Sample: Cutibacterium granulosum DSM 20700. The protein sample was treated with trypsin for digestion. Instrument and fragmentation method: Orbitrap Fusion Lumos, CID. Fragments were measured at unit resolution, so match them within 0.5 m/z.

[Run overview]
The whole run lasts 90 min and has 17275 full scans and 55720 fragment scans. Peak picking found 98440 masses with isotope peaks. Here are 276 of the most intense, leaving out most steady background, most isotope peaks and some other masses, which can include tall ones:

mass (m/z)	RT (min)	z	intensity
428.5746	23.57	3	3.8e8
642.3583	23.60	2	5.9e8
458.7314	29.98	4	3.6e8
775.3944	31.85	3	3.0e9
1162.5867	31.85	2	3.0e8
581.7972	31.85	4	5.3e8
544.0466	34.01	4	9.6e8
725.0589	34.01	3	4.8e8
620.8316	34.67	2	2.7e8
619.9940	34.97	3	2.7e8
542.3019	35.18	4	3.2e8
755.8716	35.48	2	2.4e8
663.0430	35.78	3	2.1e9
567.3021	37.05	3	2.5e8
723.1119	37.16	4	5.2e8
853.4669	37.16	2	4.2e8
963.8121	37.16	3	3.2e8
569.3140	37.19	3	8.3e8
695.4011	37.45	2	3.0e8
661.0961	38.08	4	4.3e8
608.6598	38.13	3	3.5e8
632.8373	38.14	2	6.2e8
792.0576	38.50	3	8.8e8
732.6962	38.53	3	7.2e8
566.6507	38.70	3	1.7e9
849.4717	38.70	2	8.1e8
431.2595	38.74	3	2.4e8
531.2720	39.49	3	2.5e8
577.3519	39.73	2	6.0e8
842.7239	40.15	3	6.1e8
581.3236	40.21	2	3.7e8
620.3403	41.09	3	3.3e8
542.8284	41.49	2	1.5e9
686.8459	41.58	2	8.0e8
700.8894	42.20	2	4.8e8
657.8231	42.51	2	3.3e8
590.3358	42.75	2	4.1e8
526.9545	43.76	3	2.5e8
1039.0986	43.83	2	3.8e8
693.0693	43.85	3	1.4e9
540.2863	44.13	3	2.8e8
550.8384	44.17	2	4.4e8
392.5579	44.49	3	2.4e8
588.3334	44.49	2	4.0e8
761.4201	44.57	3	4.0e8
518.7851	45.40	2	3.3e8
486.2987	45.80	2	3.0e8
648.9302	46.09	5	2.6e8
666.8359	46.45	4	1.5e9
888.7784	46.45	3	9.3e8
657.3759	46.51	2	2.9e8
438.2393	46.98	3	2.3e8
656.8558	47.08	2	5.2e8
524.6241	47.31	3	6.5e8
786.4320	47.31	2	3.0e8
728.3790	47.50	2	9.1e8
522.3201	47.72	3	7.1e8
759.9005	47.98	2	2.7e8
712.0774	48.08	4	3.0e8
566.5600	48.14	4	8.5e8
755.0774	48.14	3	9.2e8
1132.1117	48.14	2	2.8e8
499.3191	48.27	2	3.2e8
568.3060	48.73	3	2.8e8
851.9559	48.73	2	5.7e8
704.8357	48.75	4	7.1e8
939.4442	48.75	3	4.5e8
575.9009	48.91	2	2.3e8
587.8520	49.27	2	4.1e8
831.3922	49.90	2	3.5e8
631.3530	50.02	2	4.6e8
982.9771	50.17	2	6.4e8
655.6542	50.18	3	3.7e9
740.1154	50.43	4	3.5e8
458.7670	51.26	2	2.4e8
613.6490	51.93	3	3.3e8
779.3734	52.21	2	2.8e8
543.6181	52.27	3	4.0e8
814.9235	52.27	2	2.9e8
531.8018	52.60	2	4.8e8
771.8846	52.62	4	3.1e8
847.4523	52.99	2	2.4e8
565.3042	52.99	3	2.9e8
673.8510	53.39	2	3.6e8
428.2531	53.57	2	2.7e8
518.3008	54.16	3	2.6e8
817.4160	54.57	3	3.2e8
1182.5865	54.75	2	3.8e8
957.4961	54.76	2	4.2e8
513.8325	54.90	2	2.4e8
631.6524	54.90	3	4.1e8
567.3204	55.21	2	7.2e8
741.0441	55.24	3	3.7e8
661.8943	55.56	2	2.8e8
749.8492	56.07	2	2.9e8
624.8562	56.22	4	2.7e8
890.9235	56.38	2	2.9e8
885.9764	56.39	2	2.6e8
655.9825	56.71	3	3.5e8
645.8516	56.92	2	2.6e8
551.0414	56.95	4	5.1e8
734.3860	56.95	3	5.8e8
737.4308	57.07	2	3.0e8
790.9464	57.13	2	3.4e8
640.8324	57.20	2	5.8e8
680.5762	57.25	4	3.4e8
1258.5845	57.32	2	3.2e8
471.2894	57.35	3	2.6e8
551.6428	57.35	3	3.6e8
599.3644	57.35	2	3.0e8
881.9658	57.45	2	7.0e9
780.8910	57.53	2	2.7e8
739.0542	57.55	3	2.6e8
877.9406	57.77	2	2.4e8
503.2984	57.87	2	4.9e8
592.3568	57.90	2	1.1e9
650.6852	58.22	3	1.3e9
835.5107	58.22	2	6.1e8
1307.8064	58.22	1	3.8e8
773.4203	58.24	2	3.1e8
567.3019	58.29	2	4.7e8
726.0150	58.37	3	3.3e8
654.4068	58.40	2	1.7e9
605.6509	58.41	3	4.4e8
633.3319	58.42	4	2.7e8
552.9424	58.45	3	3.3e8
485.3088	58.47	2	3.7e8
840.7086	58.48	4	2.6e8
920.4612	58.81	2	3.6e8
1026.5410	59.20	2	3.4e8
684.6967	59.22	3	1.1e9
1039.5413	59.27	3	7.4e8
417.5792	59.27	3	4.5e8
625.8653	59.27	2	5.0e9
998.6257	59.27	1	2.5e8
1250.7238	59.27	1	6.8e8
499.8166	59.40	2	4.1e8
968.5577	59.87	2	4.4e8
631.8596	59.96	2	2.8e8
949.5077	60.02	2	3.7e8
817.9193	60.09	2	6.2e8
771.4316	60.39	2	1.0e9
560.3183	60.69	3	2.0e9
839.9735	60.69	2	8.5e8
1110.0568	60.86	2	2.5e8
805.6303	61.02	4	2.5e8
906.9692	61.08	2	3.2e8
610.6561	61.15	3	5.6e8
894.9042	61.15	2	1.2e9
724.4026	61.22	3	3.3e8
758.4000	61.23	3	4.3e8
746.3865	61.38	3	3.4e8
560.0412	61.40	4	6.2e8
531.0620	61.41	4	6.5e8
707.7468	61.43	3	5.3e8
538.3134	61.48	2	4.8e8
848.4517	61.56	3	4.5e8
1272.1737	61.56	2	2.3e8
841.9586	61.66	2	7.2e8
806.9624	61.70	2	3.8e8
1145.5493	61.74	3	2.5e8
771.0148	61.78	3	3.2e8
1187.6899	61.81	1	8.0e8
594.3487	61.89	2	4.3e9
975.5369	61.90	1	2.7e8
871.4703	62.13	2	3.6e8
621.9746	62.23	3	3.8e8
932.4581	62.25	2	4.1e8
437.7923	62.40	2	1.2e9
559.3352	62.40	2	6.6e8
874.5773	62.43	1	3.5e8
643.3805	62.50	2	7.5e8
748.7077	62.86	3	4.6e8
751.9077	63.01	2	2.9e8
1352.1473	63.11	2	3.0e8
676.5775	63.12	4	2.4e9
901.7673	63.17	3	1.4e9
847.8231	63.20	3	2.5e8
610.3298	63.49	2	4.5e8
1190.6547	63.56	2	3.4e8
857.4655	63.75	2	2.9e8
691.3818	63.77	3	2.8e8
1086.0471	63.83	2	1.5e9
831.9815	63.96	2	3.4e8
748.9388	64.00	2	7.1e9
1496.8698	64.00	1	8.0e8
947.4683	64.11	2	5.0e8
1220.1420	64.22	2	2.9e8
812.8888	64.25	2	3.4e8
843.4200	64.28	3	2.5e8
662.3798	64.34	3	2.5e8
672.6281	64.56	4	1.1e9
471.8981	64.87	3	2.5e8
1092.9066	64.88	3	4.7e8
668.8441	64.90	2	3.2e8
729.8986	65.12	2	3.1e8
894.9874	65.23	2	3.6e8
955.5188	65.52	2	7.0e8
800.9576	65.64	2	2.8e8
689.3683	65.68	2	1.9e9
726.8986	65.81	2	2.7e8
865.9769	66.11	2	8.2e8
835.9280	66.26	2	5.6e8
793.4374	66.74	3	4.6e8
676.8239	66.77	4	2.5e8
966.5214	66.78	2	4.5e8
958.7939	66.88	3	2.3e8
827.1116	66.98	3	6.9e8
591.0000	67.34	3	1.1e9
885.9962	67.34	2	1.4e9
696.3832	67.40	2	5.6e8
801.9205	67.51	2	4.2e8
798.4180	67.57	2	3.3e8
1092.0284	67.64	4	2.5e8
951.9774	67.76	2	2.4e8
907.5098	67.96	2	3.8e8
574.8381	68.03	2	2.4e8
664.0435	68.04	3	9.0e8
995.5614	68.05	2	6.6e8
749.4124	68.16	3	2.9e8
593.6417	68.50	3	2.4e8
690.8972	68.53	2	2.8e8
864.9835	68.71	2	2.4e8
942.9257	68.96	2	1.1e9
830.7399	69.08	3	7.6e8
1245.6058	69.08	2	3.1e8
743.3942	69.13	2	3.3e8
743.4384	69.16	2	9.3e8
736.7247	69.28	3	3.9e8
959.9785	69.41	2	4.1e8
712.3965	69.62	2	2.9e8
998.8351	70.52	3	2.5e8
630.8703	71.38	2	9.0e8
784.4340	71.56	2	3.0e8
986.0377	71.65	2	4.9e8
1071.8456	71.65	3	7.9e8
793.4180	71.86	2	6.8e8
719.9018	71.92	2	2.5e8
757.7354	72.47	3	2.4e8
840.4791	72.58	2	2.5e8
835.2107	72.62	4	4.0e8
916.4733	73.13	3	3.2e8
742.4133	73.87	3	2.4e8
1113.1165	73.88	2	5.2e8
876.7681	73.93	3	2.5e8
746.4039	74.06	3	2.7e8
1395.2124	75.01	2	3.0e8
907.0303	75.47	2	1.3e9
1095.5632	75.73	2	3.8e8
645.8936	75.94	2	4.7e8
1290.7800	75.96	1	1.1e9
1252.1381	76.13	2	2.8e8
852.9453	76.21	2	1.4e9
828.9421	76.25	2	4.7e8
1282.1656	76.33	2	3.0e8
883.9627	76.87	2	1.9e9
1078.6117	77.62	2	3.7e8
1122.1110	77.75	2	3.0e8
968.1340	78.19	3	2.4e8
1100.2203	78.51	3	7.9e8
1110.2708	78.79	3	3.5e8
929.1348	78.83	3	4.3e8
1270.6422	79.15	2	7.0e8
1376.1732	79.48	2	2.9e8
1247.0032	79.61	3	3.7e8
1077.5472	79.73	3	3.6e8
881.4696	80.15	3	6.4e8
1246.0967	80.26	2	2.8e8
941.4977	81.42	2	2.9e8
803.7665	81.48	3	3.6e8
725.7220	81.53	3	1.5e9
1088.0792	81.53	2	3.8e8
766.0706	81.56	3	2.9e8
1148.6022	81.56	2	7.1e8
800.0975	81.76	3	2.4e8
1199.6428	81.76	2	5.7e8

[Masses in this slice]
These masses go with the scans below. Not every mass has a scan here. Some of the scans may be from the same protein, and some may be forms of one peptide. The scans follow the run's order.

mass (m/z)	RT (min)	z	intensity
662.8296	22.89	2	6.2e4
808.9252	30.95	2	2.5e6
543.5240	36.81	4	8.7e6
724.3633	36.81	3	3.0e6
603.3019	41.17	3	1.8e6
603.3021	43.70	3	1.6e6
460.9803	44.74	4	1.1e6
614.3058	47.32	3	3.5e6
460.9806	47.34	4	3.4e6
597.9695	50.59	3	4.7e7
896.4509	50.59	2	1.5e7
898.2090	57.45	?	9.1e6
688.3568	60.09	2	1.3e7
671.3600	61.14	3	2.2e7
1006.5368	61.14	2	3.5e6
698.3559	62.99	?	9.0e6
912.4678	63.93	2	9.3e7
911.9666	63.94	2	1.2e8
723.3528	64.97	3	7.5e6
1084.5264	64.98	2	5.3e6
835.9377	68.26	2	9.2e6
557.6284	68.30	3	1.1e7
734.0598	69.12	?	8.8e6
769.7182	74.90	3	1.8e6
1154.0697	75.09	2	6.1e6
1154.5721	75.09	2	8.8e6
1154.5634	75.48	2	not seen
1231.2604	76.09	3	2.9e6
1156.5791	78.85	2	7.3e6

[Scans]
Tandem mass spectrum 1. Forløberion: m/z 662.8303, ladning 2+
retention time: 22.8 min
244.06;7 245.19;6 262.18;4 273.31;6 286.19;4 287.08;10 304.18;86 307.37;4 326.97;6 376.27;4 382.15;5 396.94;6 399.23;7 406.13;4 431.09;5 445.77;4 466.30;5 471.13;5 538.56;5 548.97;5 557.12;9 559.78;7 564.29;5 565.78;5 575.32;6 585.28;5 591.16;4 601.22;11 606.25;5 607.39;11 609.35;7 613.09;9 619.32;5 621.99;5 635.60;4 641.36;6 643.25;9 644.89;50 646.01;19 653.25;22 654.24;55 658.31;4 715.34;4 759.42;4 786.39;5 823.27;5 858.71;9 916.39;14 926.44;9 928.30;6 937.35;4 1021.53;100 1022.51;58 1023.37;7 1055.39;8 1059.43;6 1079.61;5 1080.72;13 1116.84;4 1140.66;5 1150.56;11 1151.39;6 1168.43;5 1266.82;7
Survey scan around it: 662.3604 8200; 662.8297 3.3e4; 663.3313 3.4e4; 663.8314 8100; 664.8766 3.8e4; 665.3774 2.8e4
Peak identities: 304.18 is y2, 926.44 is y8, 1055.39 is y9, 399.23 is b3, 557.12 is b5, 658.31 is b6, 759.42 is b7, 1021.53 is b9, 1150.56 is b10, 286.19 is y2-H2O, 287.08 is y2-NH3, 382.15 is b3-NH3, 641.36 is b6-NH3, 654.24 is precursor-H2O^2, 1022.51 is b9+i, 1151.39 is b10+i
Plausible peptides:
* RLEASTTFDER - 99%

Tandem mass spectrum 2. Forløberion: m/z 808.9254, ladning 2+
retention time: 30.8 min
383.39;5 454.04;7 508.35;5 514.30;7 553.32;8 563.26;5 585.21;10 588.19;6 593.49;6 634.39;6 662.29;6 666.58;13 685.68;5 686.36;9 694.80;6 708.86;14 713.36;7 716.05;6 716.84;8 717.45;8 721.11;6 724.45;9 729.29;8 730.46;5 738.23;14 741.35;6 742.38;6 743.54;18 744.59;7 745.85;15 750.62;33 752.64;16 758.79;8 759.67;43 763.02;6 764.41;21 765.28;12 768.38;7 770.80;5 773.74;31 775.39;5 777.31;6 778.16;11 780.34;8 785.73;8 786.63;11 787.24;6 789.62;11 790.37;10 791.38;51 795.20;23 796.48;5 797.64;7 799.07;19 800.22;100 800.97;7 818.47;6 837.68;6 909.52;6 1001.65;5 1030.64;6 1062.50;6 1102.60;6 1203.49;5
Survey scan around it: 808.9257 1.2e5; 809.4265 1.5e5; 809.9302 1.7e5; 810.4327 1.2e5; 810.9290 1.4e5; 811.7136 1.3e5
Peak identities: -
Plausible peptides: no peptide assigned

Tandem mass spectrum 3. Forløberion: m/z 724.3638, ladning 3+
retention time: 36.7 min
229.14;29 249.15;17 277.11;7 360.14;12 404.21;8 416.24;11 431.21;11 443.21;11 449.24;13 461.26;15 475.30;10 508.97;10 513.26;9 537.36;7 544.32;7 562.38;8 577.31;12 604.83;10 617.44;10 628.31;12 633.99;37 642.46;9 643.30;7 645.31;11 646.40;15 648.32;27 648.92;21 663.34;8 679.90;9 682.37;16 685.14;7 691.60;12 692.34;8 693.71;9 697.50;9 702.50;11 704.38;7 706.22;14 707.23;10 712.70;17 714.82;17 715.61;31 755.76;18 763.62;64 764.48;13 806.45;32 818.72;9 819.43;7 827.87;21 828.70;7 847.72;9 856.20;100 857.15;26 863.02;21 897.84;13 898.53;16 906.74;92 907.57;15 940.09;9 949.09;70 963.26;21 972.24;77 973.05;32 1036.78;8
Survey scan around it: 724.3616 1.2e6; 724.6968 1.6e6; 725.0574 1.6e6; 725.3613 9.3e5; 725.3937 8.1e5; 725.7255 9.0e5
Peak identities: 416.24 is y4, 577.31 is y10^2, 633.99 is y11^2, 763.62 is y14^2, 827.87 is y15^2, 856.20 is y16^2, 906.74 is y17^2, 604.83 is y17^3, 972.24 is y18^2, 1036.78 is y19^2, 229.14 is b2, 360.14 is b3, 461.26 is b4, 646.40 is b6, 443.21 is b4-H2O, 628.31 is b6-H2O, 691.60 is y12^2 or y19^3
Plausible peptides:
* VEMTGQSGDLHTLMVRPGSR - 99%

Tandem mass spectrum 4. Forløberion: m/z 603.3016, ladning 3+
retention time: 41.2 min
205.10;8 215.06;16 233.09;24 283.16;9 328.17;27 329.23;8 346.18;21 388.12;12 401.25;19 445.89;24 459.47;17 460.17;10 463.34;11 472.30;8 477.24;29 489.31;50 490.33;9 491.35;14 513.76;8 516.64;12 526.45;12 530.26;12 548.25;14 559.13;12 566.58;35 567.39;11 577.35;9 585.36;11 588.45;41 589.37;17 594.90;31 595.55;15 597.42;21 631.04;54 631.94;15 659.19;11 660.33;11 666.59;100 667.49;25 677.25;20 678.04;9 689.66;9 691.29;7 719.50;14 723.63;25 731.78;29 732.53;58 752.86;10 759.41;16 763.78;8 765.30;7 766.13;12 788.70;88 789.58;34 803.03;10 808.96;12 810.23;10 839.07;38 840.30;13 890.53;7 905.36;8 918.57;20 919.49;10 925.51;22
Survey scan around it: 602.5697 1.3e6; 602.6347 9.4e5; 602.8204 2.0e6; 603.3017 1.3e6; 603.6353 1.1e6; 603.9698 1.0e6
Peak identities: 918.57 is y8, 566.58 is y10^2, 631.04 is y11^2, 666.59 is y12^2, 731.78 is y13^2, 788.70 is y14^2, 839.07 is y15^2, 233.09 is b2, 346.18 is b3, 477.24 is b4, 548.25 is b5, 677.25 is b6, 890.53 is b8, 445.89 is b8^2, 691.29 is y6-NH3, 215.06 is b2-H2O, 328.17 is b3-H2O, 530.26 is b5-H2O, 205.10 is a2, 597.42 is precursor-H2O^3, 919.49 is y8+i
Plausible peptides:
* MTLMAEGRPIIEM(+15.99)GSR - 99%

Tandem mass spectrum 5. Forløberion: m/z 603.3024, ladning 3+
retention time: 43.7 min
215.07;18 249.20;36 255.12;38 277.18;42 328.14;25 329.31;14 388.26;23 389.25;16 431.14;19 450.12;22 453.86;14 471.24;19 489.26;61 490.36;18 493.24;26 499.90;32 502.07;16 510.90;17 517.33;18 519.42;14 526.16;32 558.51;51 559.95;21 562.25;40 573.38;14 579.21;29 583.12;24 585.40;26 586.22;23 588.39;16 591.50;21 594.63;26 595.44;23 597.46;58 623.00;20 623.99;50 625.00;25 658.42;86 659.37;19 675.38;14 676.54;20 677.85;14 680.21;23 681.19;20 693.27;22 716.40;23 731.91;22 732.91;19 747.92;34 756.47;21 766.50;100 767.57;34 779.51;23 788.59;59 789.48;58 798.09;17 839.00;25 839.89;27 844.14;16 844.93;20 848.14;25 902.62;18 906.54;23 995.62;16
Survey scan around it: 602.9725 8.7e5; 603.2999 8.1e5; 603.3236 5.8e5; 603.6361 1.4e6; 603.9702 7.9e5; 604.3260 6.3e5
The same precursor as scan 4, but 2 min later. A modification may sit on another residue here, which would move the fragments between the two sites. Shared peaks include that scan's y13^2, y14^2 and y15^2.
Peak identities: 450.12 is y4, 579.21 is y5, 902.62 is y8, 558.51 is y10^2, 623.00 is y11^2, 658.42 is y12^2, 731.91 is y13^2, 788.59 is y14^2, 526.16 is y14^3, 839.00 is y15^2, 493.24 is b4, 693.27 is b6, 906.54 is b8, 453.86 is b8^2, 680.21 is b12^2, 215.07 is b2-H2O, 328.14 is b3-H2O, 675.38 is b6-H2O or y6-NH3, 597.46 is precursor-H2O^3
Plausible peptides:
* MTLM(+15.99)AEGRPIIEMGSR - 99%

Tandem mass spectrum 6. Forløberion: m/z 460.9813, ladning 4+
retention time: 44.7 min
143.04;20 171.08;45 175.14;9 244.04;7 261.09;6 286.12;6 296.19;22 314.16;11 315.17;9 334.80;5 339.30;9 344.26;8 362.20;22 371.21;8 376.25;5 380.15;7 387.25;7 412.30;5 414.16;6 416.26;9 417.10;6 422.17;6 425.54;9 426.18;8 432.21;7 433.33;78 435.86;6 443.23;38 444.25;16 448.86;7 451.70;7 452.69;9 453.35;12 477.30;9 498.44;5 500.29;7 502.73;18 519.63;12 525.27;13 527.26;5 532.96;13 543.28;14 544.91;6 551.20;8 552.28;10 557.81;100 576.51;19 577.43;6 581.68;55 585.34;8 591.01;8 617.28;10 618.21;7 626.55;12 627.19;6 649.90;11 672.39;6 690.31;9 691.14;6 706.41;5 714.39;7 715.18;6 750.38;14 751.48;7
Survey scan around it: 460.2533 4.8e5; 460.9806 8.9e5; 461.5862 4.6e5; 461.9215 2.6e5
Peak identities: 175.14 is y1, 387.25 is y3, 453.35 is y7^2, 502.73 is y8^2, 576.51 is y9^2, 649.90 is y10^2, 714.39 is y11^2, 519.63 is y13^3, 557.81 is y14^3, 581.68 is y15^3, 171.08 is b2, 286.12 is b3, 414.16 is b5, 543.28 is b6, 690.31 is b7, 525.27 is b6-H2O, 672.39 is b7-H2O
Plausible peptides:
* VAN(+0.98)GAEFFVHHEDVLR - 95%

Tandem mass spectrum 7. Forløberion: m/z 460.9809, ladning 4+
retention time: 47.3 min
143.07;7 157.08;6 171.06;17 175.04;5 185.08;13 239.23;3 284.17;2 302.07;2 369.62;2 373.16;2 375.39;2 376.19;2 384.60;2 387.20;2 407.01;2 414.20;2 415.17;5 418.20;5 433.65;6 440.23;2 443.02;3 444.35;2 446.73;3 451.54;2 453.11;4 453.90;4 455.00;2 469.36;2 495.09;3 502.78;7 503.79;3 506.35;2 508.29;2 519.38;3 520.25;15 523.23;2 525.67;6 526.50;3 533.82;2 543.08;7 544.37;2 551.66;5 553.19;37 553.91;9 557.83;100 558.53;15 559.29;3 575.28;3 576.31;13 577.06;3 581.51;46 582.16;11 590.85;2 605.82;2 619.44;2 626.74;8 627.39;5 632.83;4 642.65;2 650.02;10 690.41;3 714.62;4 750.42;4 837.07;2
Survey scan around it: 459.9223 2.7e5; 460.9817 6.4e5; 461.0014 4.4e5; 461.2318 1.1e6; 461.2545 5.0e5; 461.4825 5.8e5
The same precursor as scan 6, but 3 min later. Recurring here: that scan's b6, y1, y3, y8^2, y9^2, y10^2, y14^3 and y15^3.
Peak identities: 175.04 is y1, 387.20 is y3, 502.78 is y8^2, 576.31 is y9^2, 650.02 is y10^2, 557.83 is y14^3, 581.51 is y15^3, 171.06 is b2, 543.08 is b6, 157.08 is y1-H2O, 143.07 is a2
Plausible peptides:
* VAN(+0.98)GAEFFVHHEDVLR - 90%

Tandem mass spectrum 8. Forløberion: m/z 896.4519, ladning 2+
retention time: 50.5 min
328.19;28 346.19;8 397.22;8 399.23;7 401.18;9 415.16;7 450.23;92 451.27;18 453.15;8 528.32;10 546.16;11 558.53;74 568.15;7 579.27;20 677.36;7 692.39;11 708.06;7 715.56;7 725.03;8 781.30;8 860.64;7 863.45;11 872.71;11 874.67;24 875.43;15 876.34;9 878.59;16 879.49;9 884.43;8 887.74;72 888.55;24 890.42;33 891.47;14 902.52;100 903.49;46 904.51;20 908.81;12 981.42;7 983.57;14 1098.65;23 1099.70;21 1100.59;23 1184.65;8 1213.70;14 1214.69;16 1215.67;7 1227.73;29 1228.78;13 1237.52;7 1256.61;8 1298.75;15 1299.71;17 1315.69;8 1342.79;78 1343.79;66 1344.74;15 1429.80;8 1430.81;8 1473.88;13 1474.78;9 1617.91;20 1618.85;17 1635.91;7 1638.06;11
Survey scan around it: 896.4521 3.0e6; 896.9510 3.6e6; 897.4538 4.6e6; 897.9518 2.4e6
Relative to scan 4, the neutral mass is about 15.99 Da lighter. The peaks in common include scan 4's b3, b6 and b8. Moved by the same mass, divided by the ion's charge: that scan's y8 to 902.52, y10^2 to 558.53.
Peak identities: 450.23 is y4, 579.27 is y5, 692.39 is y6, 902.52 is y8, 558.53 is y10^2, 1315.69 is y12, 346.19 is b3, 677.36 is b6, 890.42 is b8, 1100.59 is b10, 1213.70 is b11, 1342.79 is b12, 1473.88 is b13, 1617.91 is b15, 884.43 is y8-H2O, 1098.65 is y10-NH3, 1227.73 is y11-NH3, 1298.75 is y12-NH3, 1429.80 is y13-NH3, 328.19 is b3-H2O, 887.74 is precursor-H2O^2, 451.27 is y4+i, 891.47 is b8+i, 903.49 is y8+i, 1228.78 is y11-NH3+i, 1343.79 is b12+i, 1430.81 is y13-NH3+i, 1474.78 is b13+i, 1618.85 is b15+i
Plausible peptides:
* MTLMAEGRPIIEMGSR - 99%

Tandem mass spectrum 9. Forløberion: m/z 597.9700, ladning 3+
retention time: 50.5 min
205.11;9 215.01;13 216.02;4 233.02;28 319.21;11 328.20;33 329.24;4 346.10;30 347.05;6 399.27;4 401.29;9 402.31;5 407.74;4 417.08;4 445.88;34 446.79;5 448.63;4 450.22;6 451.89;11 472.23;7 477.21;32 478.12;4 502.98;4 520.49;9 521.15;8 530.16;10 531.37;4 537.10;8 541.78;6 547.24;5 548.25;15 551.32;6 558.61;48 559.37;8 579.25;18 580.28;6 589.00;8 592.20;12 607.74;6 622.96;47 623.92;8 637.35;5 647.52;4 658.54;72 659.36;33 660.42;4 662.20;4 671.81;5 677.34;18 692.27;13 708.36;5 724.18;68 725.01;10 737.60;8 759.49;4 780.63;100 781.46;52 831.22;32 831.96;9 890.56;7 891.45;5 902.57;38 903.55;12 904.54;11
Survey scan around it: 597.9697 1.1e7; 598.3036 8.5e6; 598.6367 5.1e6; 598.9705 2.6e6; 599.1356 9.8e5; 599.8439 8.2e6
Same neutral mass as scan 8, in a different charge state and at about the same time. Recurring here: that scan's b3, b6, y4, y5, y6, y8 and y10^2.
Peak identities: 319.21 is y3, 450.22 is y4, 579.25 is y5, 692.27 is y6, 902.57 is y8, 451.89 is y8^2, 558.61 is y10^2, 622.96 is y11^2, 658.54 is y12^2, 724.18 is y13^2, 780.63 is y14^2, 831.22 is y15^2, 233.02 is b2, 346.10 is b3, 477.21 is b4, 548.25 is b5, 677.34 is b6, 445.88 is b8^2, 671.81 is b12^2, 737.60 is b13^2, 215.01 is b2-H2O, 328.20 is b3-H2O, 205.11 is a2, 530.16 is b5-H2O or y9^2, 592.20 is precursor-H2O^3, 478.12 is b4+i, 580.28 is y5+i, 903.55 is y8+i
Plausible peptides:
* MTLMAEGRPIIEMGSR - 99%

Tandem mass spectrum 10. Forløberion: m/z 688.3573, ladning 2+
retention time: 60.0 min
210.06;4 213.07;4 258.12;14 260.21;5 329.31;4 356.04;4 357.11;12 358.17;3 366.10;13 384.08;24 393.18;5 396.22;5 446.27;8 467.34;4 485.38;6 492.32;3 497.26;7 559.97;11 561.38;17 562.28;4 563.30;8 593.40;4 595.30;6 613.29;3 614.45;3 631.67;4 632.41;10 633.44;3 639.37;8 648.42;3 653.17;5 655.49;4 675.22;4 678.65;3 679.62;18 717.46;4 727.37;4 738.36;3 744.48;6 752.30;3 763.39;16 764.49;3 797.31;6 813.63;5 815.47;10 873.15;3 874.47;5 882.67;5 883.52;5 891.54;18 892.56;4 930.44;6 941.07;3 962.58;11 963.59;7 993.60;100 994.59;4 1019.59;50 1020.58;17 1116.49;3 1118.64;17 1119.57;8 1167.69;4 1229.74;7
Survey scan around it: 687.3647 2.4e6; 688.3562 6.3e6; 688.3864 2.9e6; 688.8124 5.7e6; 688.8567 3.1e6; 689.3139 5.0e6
Peak identities: 260.21 is y2, 561.38 is y4, 632.41 is y5, 763.39 is y6, 891.54 is y7, 962.58 is y8, 1019.59 is y9, 1118.64 is y10, 559.97 is y10^2, 258.12 is b3, 357.11 is b4, 485.38 is b6, 613.29 is b7, 744.48 is b8, 815.47 is b9, 930.44 is b10, 1116.49 is b11, 1229.74 is b12, 874.47 is y7-NH3, 396.22 is b5-H2O, 467.34 is b6-H2O, 595.30 is b7-H2O, 727.37 is b8-NH3, 329.31 is a4, 446.27 is y3 or y7^2, 679.62 is precursor-H2O^2, 358.17 is b4+i, 562.28 is y4+i, 633.44 is y5+i, 764.49 is y6+i, 892.56 is y7+i, 963.59 is y8+i, 1020.58 is y9+i, 1119.57 is y10+i
Plausible peptides:
* TGVVGAQMADWLK - 99%

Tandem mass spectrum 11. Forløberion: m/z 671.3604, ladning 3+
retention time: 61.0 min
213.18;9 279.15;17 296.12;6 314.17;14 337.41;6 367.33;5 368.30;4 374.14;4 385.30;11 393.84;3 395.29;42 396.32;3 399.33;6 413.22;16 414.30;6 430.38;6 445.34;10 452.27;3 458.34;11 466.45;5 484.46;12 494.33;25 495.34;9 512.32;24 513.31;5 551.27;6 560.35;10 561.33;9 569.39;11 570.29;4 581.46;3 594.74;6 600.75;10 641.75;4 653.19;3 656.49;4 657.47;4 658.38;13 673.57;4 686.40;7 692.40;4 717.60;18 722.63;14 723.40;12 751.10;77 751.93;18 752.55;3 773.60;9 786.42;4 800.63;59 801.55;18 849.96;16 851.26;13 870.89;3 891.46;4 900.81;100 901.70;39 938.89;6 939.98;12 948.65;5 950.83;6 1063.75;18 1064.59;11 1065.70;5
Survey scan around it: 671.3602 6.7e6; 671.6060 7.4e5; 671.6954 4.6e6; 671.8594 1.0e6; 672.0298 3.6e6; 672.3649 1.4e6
Peak identities: 692.40 is y5, 722.63 is y12^2, 751.10 is y13^2, 800.63 is y14^2, 849.96 is y15^2, 900.81 is y16^2, 213.18 is b2, 314.17 is b3, 413.22 is b4, 512.32 is b5, 569.39 is b6, 296.12 is b3-H2O, 494.33 is b5-H2O, 551.27 is b6-H2O, 385.30 is a4, 395.29 is y3 or b4-H2O, 414.30 is b4+i, 495.34 is b5-H2O+i, 513.31 is b5+i, 570.29 is b6+i
Plausible peptides:
* IVTVVGEPAEVLLHC(+57.02)YGR - 99%

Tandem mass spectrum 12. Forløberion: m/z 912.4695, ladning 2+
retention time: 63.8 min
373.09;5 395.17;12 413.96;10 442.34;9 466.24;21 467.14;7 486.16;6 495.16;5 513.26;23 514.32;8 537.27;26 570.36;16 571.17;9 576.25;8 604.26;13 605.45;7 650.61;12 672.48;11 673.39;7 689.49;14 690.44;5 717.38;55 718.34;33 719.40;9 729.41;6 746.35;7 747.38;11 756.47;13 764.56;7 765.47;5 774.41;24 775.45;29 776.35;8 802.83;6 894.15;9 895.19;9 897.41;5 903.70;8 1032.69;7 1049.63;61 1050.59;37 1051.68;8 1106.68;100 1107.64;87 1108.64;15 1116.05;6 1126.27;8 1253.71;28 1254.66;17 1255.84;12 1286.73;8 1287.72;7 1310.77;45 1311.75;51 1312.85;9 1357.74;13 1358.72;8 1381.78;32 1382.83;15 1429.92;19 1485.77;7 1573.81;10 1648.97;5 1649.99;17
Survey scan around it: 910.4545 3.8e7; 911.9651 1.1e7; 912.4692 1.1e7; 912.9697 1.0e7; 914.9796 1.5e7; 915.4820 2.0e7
Peak identities: 395.17 is y3, 466.24 is y4, 537.27 is y5, 764.56 is y7, 1049.63 is y10, 1106.68 is y11, 1253.71 is y12, 1310.77 is y13, 1381.78 is y14, 442.34 is b4, 513.26 is b5, 570.36 is b6, 717.38 is b7, 774.41 is b8, 1286.73 is b13, 1357.74 is b14, 1485.77 is b16, 1648.97 is b17, 747.38 is y7-NH3, 1032.69 is y10-NH3, 756.47 is b8-H2O, 689.49 is a7, 467.14 is y4+i, 514.32 is b5+i, 718.34 is b7+i, 1050.59 is y10+i, 1107.64 is y11+i, 1254.66 is y12+i, 1287.72 is b13+i, 1358.72 is b14+i, 1382.83 is y14+i
Plausible peptides:
* AAWIAGFGPTSNLAAGYR isolated at M+1 - 99%

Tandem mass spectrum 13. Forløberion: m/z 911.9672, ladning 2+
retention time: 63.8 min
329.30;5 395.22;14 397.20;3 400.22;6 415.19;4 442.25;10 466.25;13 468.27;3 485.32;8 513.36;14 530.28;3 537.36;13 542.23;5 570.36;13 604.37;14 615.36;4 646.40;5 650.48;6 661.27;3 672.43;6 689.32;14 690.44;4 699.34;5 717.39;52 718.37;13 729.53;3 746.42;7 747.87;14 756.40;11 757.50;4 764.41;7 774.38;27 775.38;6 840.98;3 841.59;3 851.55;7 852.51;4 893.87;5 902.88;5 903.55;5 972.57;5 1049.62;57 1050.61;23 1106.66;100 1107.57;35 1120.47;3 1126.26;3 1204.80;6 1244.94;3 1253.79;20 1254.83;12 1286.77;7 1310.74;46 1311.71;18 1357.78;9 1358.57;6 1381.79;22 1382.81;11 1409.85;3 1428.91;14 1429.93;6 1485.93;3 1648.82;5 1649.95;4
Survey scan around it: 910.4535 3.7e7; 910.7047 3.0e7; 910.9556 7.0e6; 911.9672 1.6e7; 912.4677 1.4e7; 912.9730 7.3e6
Peak identities: 395.22 is y3, 466.25 is y4, 537.36 is y5, 650.48 is y6, 764.41 is y7, 851.55 is y8, 1049.62 is y10, 1106.66 is y11, 1253.79 is y12, 1310.74 is y13, 1381.79 is y14, 747.87 is y15^2, 840.98 is y16^2, 329.30 is b3, 442.25 is b4, 513.36 is b5, 570.36 is b6, 717.39 is b7, 774.38 is b8, 972.57 is b10, 1286.77 is b13, 1357.78 is b14, 1428.91 is b15, 1485.93 is b16, 1648.82 is b17, 699.34 is b7-H2O, 756.40 is b8-H2O, 485.32 is a5, 689.32 is a7, 718.37 is b7+i, 757.50 is b8-H2O+i, 775.38 is b8+i, 852.51 is y8+i, 1050.61 is y10+i, 1107.57 is y11+i, 1254.83 is y12+i, 1311.71 is y13+i, 1382.81 is y14+i, 1429.93 is b15+i, 1649.95 is b17+i
Plausible peptides:
* AAWIAGFGPTSNLAAGYR - 99%

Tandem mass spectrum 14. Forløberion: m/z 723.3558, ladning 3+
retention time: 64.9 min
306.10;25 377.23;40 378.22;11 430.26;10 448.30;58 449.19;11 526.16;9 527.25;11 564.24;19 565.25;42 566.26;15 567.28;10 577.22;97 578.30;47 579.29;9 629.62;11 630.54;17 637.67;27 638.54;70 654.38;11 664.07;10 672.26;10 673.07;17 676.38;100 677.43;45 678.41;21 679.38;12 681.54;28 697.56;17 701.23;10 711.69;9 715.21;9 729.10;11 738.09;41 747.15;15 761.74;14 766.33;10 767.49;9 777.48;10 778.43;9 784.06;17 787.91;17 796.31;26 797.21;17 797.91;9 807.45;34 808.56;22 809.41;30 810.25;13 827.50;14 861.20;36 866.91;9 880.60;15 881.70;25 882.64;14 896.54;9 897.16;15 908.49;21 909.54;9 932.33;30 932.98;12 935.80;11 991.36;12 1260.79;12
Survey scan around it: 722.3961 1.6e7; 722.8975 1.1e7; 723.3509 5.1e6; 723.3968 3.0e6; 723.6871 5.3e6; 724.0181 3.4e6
Peak identities: 306.10 is y2, 377.23 is y3, 448.30 is y4, 577.22 is y5, 676.38 is y6, 807.45 is y7, 908.49 is y8, 681.54 is b12^2, 747.15 is b13^2, 861.20 is b15^2, 896.54 is b16^2, 430.26 is y4-H2O, 565.25 is b10-H2O^2, 738.09 is b13-H2O^2, 827.50 is a8, 378.22 is y3+i, 449.19 is y4+i, 578.30 is y5+i, 677.43 is y6+i, 808.56 is y7+i, 909.54 is y8+i
Plausible peptides:
* STSLLTDHYELTMVEAAMR - 90%

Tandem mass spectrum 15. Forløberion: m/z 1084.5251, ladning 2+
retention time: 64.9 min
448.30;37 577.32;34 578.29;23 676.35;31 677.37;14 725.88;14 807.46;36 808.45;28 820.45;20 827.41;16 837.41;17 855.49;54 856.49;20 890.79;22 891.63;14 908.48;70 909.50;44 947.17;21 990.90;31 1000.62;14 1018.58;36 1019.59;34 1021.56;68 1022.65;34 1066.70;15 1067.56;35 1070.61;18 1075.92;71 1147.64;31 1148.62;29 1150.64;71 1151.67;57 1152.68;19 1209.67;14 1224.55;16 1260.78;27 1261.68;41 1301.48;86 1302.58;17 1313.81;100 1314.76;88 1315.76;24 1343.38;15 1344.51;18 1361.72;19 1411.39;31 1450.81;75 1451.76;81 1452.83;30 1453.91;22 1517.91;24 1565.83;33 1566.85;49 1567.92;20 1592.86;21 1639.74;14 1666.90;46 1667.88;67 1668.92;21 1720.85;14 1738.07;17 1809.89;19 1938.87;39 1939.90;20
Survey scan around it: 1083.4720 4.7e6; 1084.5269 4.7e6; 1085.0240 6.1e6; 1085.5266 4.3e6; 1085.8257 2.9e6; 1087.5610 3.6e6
Same neutral mass as scan 14, in a different charge state and at about the same time. Recurring here: scan 14's y4, y5, y6, y7 and y8.
Peak identities: 448.30 is y4, 577.32 is y5, 676.35 is y6, 807.46 is y7, 908.48 is y8, 1021.56 is y9, 1150.64 is y10, 1313.81 is y11, 1450.81 is y12, 725.88 is y12^2, 1565.83 is y13, 1666.90 is y14, 890.79 is y15^2, 947.17 is y16^2, 990.90 is y17^2, 855.49 is b8, 1018.58 is b9, 1147.64 is b10, 1260.78 is b11, 1361.72 is b12, 1720.85 is b15, 837.41 is b8-H2O, 1000.62 is b9-H2O, 827.41 is a8, 1075.92 is precursor-H2O^2, 677.37 is y6+i, 856.49 is b8+i, 909.50 is y8+i, 1022.65 is y9+i, 1151.67 is y10+i, 1314.76 is y11+i, 1451.76 is y12+i
Plausible peptides:
* STSLLTDHYELTMVEAAMR - 99%

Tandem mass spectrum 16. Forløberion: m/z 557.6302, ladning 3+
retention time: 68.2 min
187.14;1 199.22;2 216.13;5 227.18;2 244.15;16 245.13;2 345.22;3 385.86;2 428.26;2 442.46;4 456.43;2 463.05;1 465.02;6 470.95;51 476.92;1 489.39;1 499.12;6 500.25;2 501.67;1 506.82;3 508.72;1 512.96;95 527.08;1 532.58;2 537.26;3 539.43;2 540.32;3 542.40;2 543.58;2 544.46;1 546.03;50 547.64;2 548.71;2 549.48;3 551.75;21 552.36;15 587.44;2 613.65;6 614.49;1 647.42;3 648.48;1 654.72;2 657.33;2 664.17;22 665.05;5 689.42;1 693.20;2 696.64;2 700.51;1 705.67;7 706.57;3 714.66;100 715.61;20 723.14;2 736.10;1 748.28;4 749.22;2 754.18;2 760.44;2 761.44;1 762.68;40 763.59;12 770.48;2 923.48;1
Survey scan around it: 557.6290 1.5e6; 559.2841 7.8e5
Peak identities: 499.12 is y8^2, 613.65 is y10^2, 664.17 is y11^2, 714.66 is y12^2, 244.15 is b2, 345.22 is b3, 216.13 is a2, 551.75 is precursor-H2O^3
Plausible peptides:
* GWTTNDLLTHMLLR - 99%

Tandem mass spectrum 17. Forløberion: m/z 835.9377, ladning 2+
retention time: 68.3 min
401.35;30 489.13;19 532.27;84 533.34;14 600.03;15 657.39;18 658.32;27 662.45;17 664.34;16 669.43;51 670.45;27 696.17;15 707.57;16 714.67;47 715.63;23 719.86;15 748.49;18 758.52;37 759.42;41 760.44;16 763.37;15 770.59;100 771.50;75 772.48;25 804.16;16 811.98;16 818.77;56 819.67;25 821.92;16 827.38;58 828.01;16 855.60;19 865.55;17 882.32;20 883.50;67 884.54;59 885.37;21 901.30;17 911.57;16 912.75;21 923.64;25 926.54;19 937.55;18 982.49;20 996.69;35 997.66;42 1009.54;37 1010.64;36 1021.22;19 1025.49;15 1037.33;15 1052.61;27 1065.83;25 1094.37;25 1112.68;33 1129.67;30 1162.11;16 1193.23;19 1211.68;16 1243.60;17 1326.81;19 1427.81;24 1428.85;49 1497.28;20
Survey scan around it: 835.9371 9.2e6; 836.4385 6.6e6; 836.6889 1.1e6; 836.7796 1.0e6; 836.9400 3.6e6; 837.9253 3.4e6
Peak identities: 401.35 is y3, 669.43 is y5, 770.59 is y6, 883.50 is y7, 996.69 is y8, 1326.81 is y11, 1427.81 is y12, 714.67 is y12^2, 865.55 is y7-H2O, 657.39 is b6-H2O, 658.32 is b6-NH3, 532.27 is y4 or a5, 827.38 is precursor-H2O^2, 670.45 is y5+i
Plausible peptides:
* GWTTNDLLTHMLLR - 99%

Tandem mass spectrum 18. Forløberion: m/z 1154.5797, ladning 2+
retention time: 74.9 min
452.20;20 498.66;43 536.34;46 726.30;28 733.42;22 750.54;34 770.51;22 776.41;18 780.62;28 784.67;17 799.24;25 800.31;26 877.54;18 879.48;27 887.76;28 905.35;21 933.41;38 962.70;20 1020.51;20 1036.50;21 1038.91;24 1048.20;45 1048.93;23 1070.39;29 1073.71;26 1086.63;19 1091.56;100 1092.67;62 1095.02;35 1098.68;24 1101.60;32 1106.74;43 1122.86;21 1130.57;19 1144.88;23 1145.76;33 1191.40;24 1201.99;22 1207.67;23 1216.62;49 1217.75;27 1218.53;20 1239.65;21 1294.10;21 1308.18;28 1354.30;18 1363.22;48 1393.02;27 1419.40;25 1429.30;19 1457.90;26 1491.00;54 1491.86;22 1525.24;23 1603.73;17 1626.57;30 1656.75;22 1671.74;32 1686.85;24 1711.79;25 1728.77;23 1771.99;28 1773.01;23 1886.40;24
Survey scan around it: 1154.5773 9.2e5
Peak identities: 536.34 is y4, 750.54 is y6, 879.48 is y7, 1091.56 is y9, 905.35 is y15^2, 1101.60 is b10, 1216.62 is b11, 1656.75 is b15, 733.42 is y6-NH3, 1092.67 is y9+i, 1217.75 is b11+i
Plausible peptides:
* ALEALATFHFDPDEVDFLTR isolated at M+1 - 75%
* something else - 25%

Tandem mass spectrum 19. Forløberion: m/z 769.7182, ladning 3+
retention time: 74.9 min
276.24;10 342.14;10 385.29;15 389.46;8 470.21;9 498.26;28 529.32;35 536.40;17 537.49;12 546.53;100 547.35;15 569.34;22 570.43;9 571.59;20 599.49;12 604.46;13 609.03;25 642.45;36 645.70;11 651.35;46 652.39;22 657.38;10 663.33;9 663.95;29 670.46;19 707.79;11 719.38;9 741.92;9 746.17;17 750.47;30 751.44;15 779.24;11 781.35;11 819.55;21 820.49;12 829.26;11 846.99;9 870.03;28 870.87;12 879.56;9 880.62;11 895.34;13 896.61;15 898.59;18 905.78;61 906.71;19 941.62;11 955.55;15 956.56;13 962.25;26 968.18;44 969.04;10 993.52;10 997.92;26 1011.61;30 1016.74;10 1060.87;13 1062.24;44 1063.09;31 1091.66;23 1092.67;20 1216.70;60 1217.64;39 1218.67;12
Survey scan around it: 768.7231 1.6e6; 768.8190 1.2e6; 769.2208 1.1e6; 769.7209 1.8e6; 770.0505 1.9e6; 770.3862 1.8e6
Peak identities: 276.24 is y2, 536.40 is y4, 651.35 is y5, 750.47 is y6, 879.56 is y7, 1091.66 is y9, 546.53 is y9^2, 819.55 is y13^2, 870.03 is y14^2, 905.78 is y15^2, 962.25 is y16^2, 1062.24 is y18^2, 385.29 is b4, 569.34 is b6, 670.46 is b7, 1216.70 is b11, 609.03 is b11^2, 657.38 is b12^2, 829.26 is b15^2, 1016.74 is b18^2, 746.17 is y12^2 or y19^3, 570.43 is b6+i, 751.44 is y6+i, 1217.64 is b11+i
Plausible peptides:
* ALEALATFHFDPDEVDFLTR - 99%

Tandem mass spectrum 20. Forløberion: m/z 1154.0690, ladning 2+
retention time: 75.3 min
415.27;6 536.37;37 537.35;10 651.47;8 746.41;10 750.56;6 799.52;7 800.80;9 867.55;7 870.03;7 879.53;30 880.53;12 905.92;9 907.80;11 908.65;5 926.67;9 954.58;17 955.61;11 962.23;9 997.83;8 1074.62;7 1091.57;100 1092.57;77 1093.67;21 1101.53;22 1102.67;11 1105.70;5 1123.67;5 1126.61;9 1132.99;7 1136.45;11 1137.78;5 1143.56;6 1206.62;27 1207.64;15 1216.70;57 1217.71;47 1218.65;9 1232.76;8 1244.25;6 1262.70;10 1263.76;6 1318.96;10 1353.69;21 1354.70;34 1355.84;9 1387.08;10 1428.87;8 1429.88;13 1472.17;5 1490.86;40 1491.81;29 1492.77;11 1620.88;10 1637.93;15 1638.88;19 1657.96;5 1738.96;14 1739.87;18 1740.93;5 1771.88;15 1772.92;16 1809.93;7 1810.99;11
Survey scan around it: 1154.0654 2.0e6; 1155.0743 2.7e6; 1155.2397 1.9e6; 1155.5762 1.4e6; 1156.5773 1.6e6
Same neutral mass as scan 19, at another charge and at about the same time. Shared peaks include scan 19's b11, y4, y5, y6, y7, y9, y14^2 and y16^2.
Peak identities: 536.37 is y4, 651.47 is y5, 750.56 is y6, 879.53 is y7, 1091.57 is y9, 1206.62 is y10, 1353.69 is y11, 1490.86 is y12, 1637.93 is y13, 1738.96 is y14, 870.03 is y14^2, 1809.93 is y15, 962.23 is y16^2, 997.83 is y17^2, 954.58 is b9, 1101.53 is b10, 1216.70 is b11, 1428.87 is b13, 1771.88 is b16, 1074.62 is y9-NH3, 1620.88 is y13-NH3, 799.52 is b8-H2O, 1638.88 is b15-H2O, 537.35 is y4+i, 880.53 is y7+i, 955.61 is b9+i, 1092.57 is y9+i, 1102.67 is b10+i, 1207.64 is y10+i, 1217.71 is b11+i, 1491.81 is y12+i, 1739.87 is y14+i, 1772.92 is b16+i
Plausible peptides:
* ALEALATFHFDPDEVDFLTR - 99%

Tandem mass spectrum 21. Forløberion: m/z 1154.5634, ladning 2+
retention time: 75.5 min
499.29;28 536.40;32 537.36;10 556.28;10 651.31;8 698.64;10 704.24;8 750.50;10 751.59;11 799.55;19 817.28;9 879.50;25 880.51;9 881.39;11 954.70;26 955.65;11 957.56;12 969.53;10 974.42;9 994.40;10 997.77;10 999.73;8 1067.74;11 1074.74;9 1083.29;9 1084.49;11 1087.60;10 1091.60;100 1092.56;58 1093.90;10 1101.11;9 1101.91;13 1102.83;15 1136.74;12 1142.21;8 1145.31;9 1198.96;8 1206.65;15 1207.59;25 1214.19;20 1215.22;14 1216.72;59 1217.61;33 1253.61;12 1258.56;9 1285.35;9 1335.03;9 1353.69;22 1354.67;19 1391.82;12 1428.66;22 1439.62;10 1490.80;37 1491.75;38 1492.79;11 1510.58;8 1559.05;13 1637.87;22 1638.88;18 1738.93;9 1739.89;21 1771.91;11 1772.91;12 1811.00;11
Peak identities: 536.40 is y4, 651.31 is y5, 750.50 is y6, 879.50 is y7, 1091.60 is y9, 1206.65 is y10, 1353.69 is y11, 1490.80 is y12, 1637.87 is y13, 1738.93 is y14, 997.77 is y17^2, 954.70 is b9, 1216.72 is b11, 1428.66 is b13, 1771.91 is b16, 799.55 is b8-H2O, 1145.31 is precursor-H2O^2, 537.36 is y4+i, 880.51 is y7+i, 955.65 is b9+i, 1092.56 is y9+i, 1217.61 is b11+i, 1354.67 is y11+i, 1491.75 is y12+i, 1772.91 is b16+i
Plausible peptides:
* ALEALATFHFDPDEVDFLTR isolated at M+1 - 55%
* something else - 45%

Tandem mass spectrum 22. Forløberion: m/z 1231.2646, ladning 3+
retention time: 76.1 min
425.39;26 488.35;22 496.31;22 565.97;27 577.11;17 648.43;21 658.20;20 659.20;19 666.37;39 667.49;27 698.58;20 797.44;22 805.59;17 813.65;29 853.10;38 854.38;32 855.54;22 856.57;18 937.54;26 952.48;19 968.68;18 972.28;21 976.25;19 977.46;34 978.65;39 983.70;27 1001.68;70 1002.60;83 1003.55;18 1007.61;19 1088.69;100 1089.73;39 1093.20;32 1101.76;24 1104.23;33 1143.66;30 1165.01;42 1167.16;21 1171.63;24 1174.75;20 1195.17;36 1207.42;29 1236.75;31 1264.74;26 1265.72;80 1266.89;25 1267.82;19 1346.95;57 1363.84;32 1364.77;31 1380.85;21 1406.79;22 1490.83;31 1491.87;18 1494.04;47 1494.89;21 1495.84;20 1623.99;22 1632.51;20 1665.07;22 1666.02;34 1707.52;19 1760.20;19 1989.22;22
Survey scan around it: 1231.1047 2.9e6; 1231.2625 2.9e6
Peak identities: -
Plausible peptides: no confident match

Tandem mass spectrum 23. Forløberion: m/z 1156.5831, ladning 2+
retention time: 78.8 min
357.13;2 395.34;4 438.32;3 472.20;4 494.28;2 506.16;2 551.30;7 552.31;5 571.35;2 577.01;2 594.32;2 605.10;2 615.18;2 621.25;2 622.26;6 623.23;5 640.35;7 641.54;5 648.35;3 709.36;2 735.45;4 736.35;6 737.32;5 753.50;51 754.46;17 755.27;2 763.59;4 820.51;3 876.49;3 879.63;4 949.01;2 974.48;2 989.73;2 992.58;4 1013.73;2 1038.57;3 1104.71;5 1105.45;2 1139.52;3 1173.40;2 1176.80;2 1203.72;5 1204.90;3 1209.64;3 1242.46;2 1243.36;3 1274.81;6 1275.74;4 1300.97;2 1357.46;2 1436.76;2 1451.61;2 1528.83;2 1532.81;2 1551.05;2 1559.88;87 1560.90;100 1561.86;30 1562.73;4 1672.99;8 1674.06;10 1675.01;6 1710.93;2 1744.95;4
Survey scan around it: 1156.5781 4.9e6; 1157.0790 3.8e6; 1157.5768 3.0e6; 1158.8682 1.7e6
Peak identities: 648.35 is y6, 763.59 is y7, 876.49 is y8, 989.73 is y9, 1104.71 is y10, 1203.72 is y11, 1274.81 is y12, 1559.88 is y15, 1672.99 is y16, 640.35 is b6, 753.50 is b7, 1038.57 is b10, 1436.76 is b14, 438.32 is b4-H2O, 551.30 is b5-H2O, 622.26 is b6-H2O, 735.45 is b7-H2O, 736.35 is b7-NH3, 879.63 is a9, 754.46 is b7+i, 1204.90 is y11+i, 1275.74 is y12+i, 1560.90 is y15+i, 1674.06 is y16+i
Plausible peptides:
* ENDPLAIPGMAVDLLDETTAAR - 90%

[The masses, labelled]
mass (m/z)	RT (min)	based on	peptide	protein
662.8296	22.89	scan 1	RLEASTTFDER	TIGR03085 family protein (U1FEH4)
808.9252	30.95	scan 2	unassigned	-
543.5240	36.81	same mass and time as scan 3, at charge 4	VEMTGQSGDLHTLMVRPGSR	TIGR03085 family protein (U1FEH4)
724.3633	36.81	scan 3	VEMTGQSGDLHTLMVRPGSR	TIGR03085 family protein (U1FEH4)
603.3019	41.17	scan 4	MTLMAEGRPIIEM(+15.99)GSR	Nicotinate phosphoribosyltransferase (U1F951)
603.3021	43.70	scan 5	MTLM(+15.99)AEGRPIIEMGSR	Nicotinate phosphoribosyltransferase (U1F951)
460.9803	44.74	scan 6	VAN(+0.98)GAEFFVHHEDVLR	TIGR03085 family protein (U1FEH4)
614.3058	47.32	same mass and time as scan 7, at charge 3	VAN(+0.98)GAEFFVHHEDVLR	TIGR03085 family protein (U1FEH4)
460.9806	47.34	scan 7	VAN(+0.98)GAEFFVHHEDVLR	TIGR03085 family protein (U1FEH4)
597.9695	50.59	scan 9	MTLMAEGRPIIEMGSR	Nicotinate phosphoribosyltransferase (U1F951)
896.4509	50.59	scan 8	MTLMAEGRPIIEMGSR	Nicotinate phosphoribosyltransferase (U1F951)
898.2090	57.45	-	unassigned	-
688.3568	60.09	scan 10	TGVVGAQMADWLK	Nicotinate phosphoribosyltransferase (U1F951)
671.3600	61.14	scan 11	IVTVVGEPAEVLLHC(+57.02)YGR	TIGR03085 family protein (U1FEH4)
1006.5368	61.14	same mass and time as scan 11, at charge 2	IVTVVGEPAEVLLHC(+57.02)YGR	TIGR03085 family protein (U1FEH4)
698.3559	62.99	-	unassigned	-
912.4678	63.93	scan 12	AAWIAGFGPTSNLAAGYR isolated at M+1	Nicotinate phosphoribosyltransferase (U1F951)
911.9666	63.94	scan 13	AAWIAGFGPTSNLAAGYR	Nicotinate phosphoribosyltransferase (U1F951)
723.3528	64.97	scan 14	STSLLTDHYELTMVEAAMR	Nicotinate phosphoribosyltransferase (U1F951)
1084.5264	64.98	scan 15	STSLLTDHYELTMVEAAMR	Nicotinate phosphoribosyltransferase (U1F951)
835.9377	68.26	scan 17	GWTTNDLLTHMLLR	TIGR03085 family protein (U1FEH4)
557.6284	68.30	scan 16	GWTTNDLLTHMLLR	TIGR03085 family protein (U1FEH4)
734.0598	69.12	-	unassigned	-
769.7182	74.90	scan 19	ALEALATFHFDPDEVDFLTR	Nicotinate phosphoribosyltransferase (U1F951)
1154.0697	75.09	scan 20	ALEALATFHFDPDEVDFLTR	Nicotinate phosphoribosyltransferase (U1F951)
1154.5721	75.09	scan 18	ALEALATFHFDPDEVDFLTR isolated at M+1 (uncertain)	Nicotinate phosphoribosyltransferase (U1F951), if the peptide is right
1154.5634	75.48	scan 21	ALEALATFHFDPDEVDFLTR isolated at M+1 (uncertain)	Nicotinate phosphoribosyltransferase (U1F951), if the peptide is right
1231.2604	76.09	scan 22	unassigned	-
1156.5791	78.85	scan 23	ENDPLAIPGMAVDLLDETTAAR	TIGR03085 family protein (U1FEH4)

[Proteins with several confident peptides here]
- Scans 1, 3, 6, 7, 11, 16, 17 and 23: 6 peptides of TIGR03085 family protein (H641_01783, U1FEH4). These scans cover residues 28-63, 66-76, 98-113 and 152-189 of its 214 residues.
- Scans 4, 5, 8, 9, 10, 12, 13, 14, 15, 19 and 20: 5 peptides of Nicotinate phosphoribosyltransferase (H641_07020, U1F951). These scans cover residues 2-20, 52-84, 141-156 and 169-186 of its 444 residues. Scans 18 and 21 may belong here too.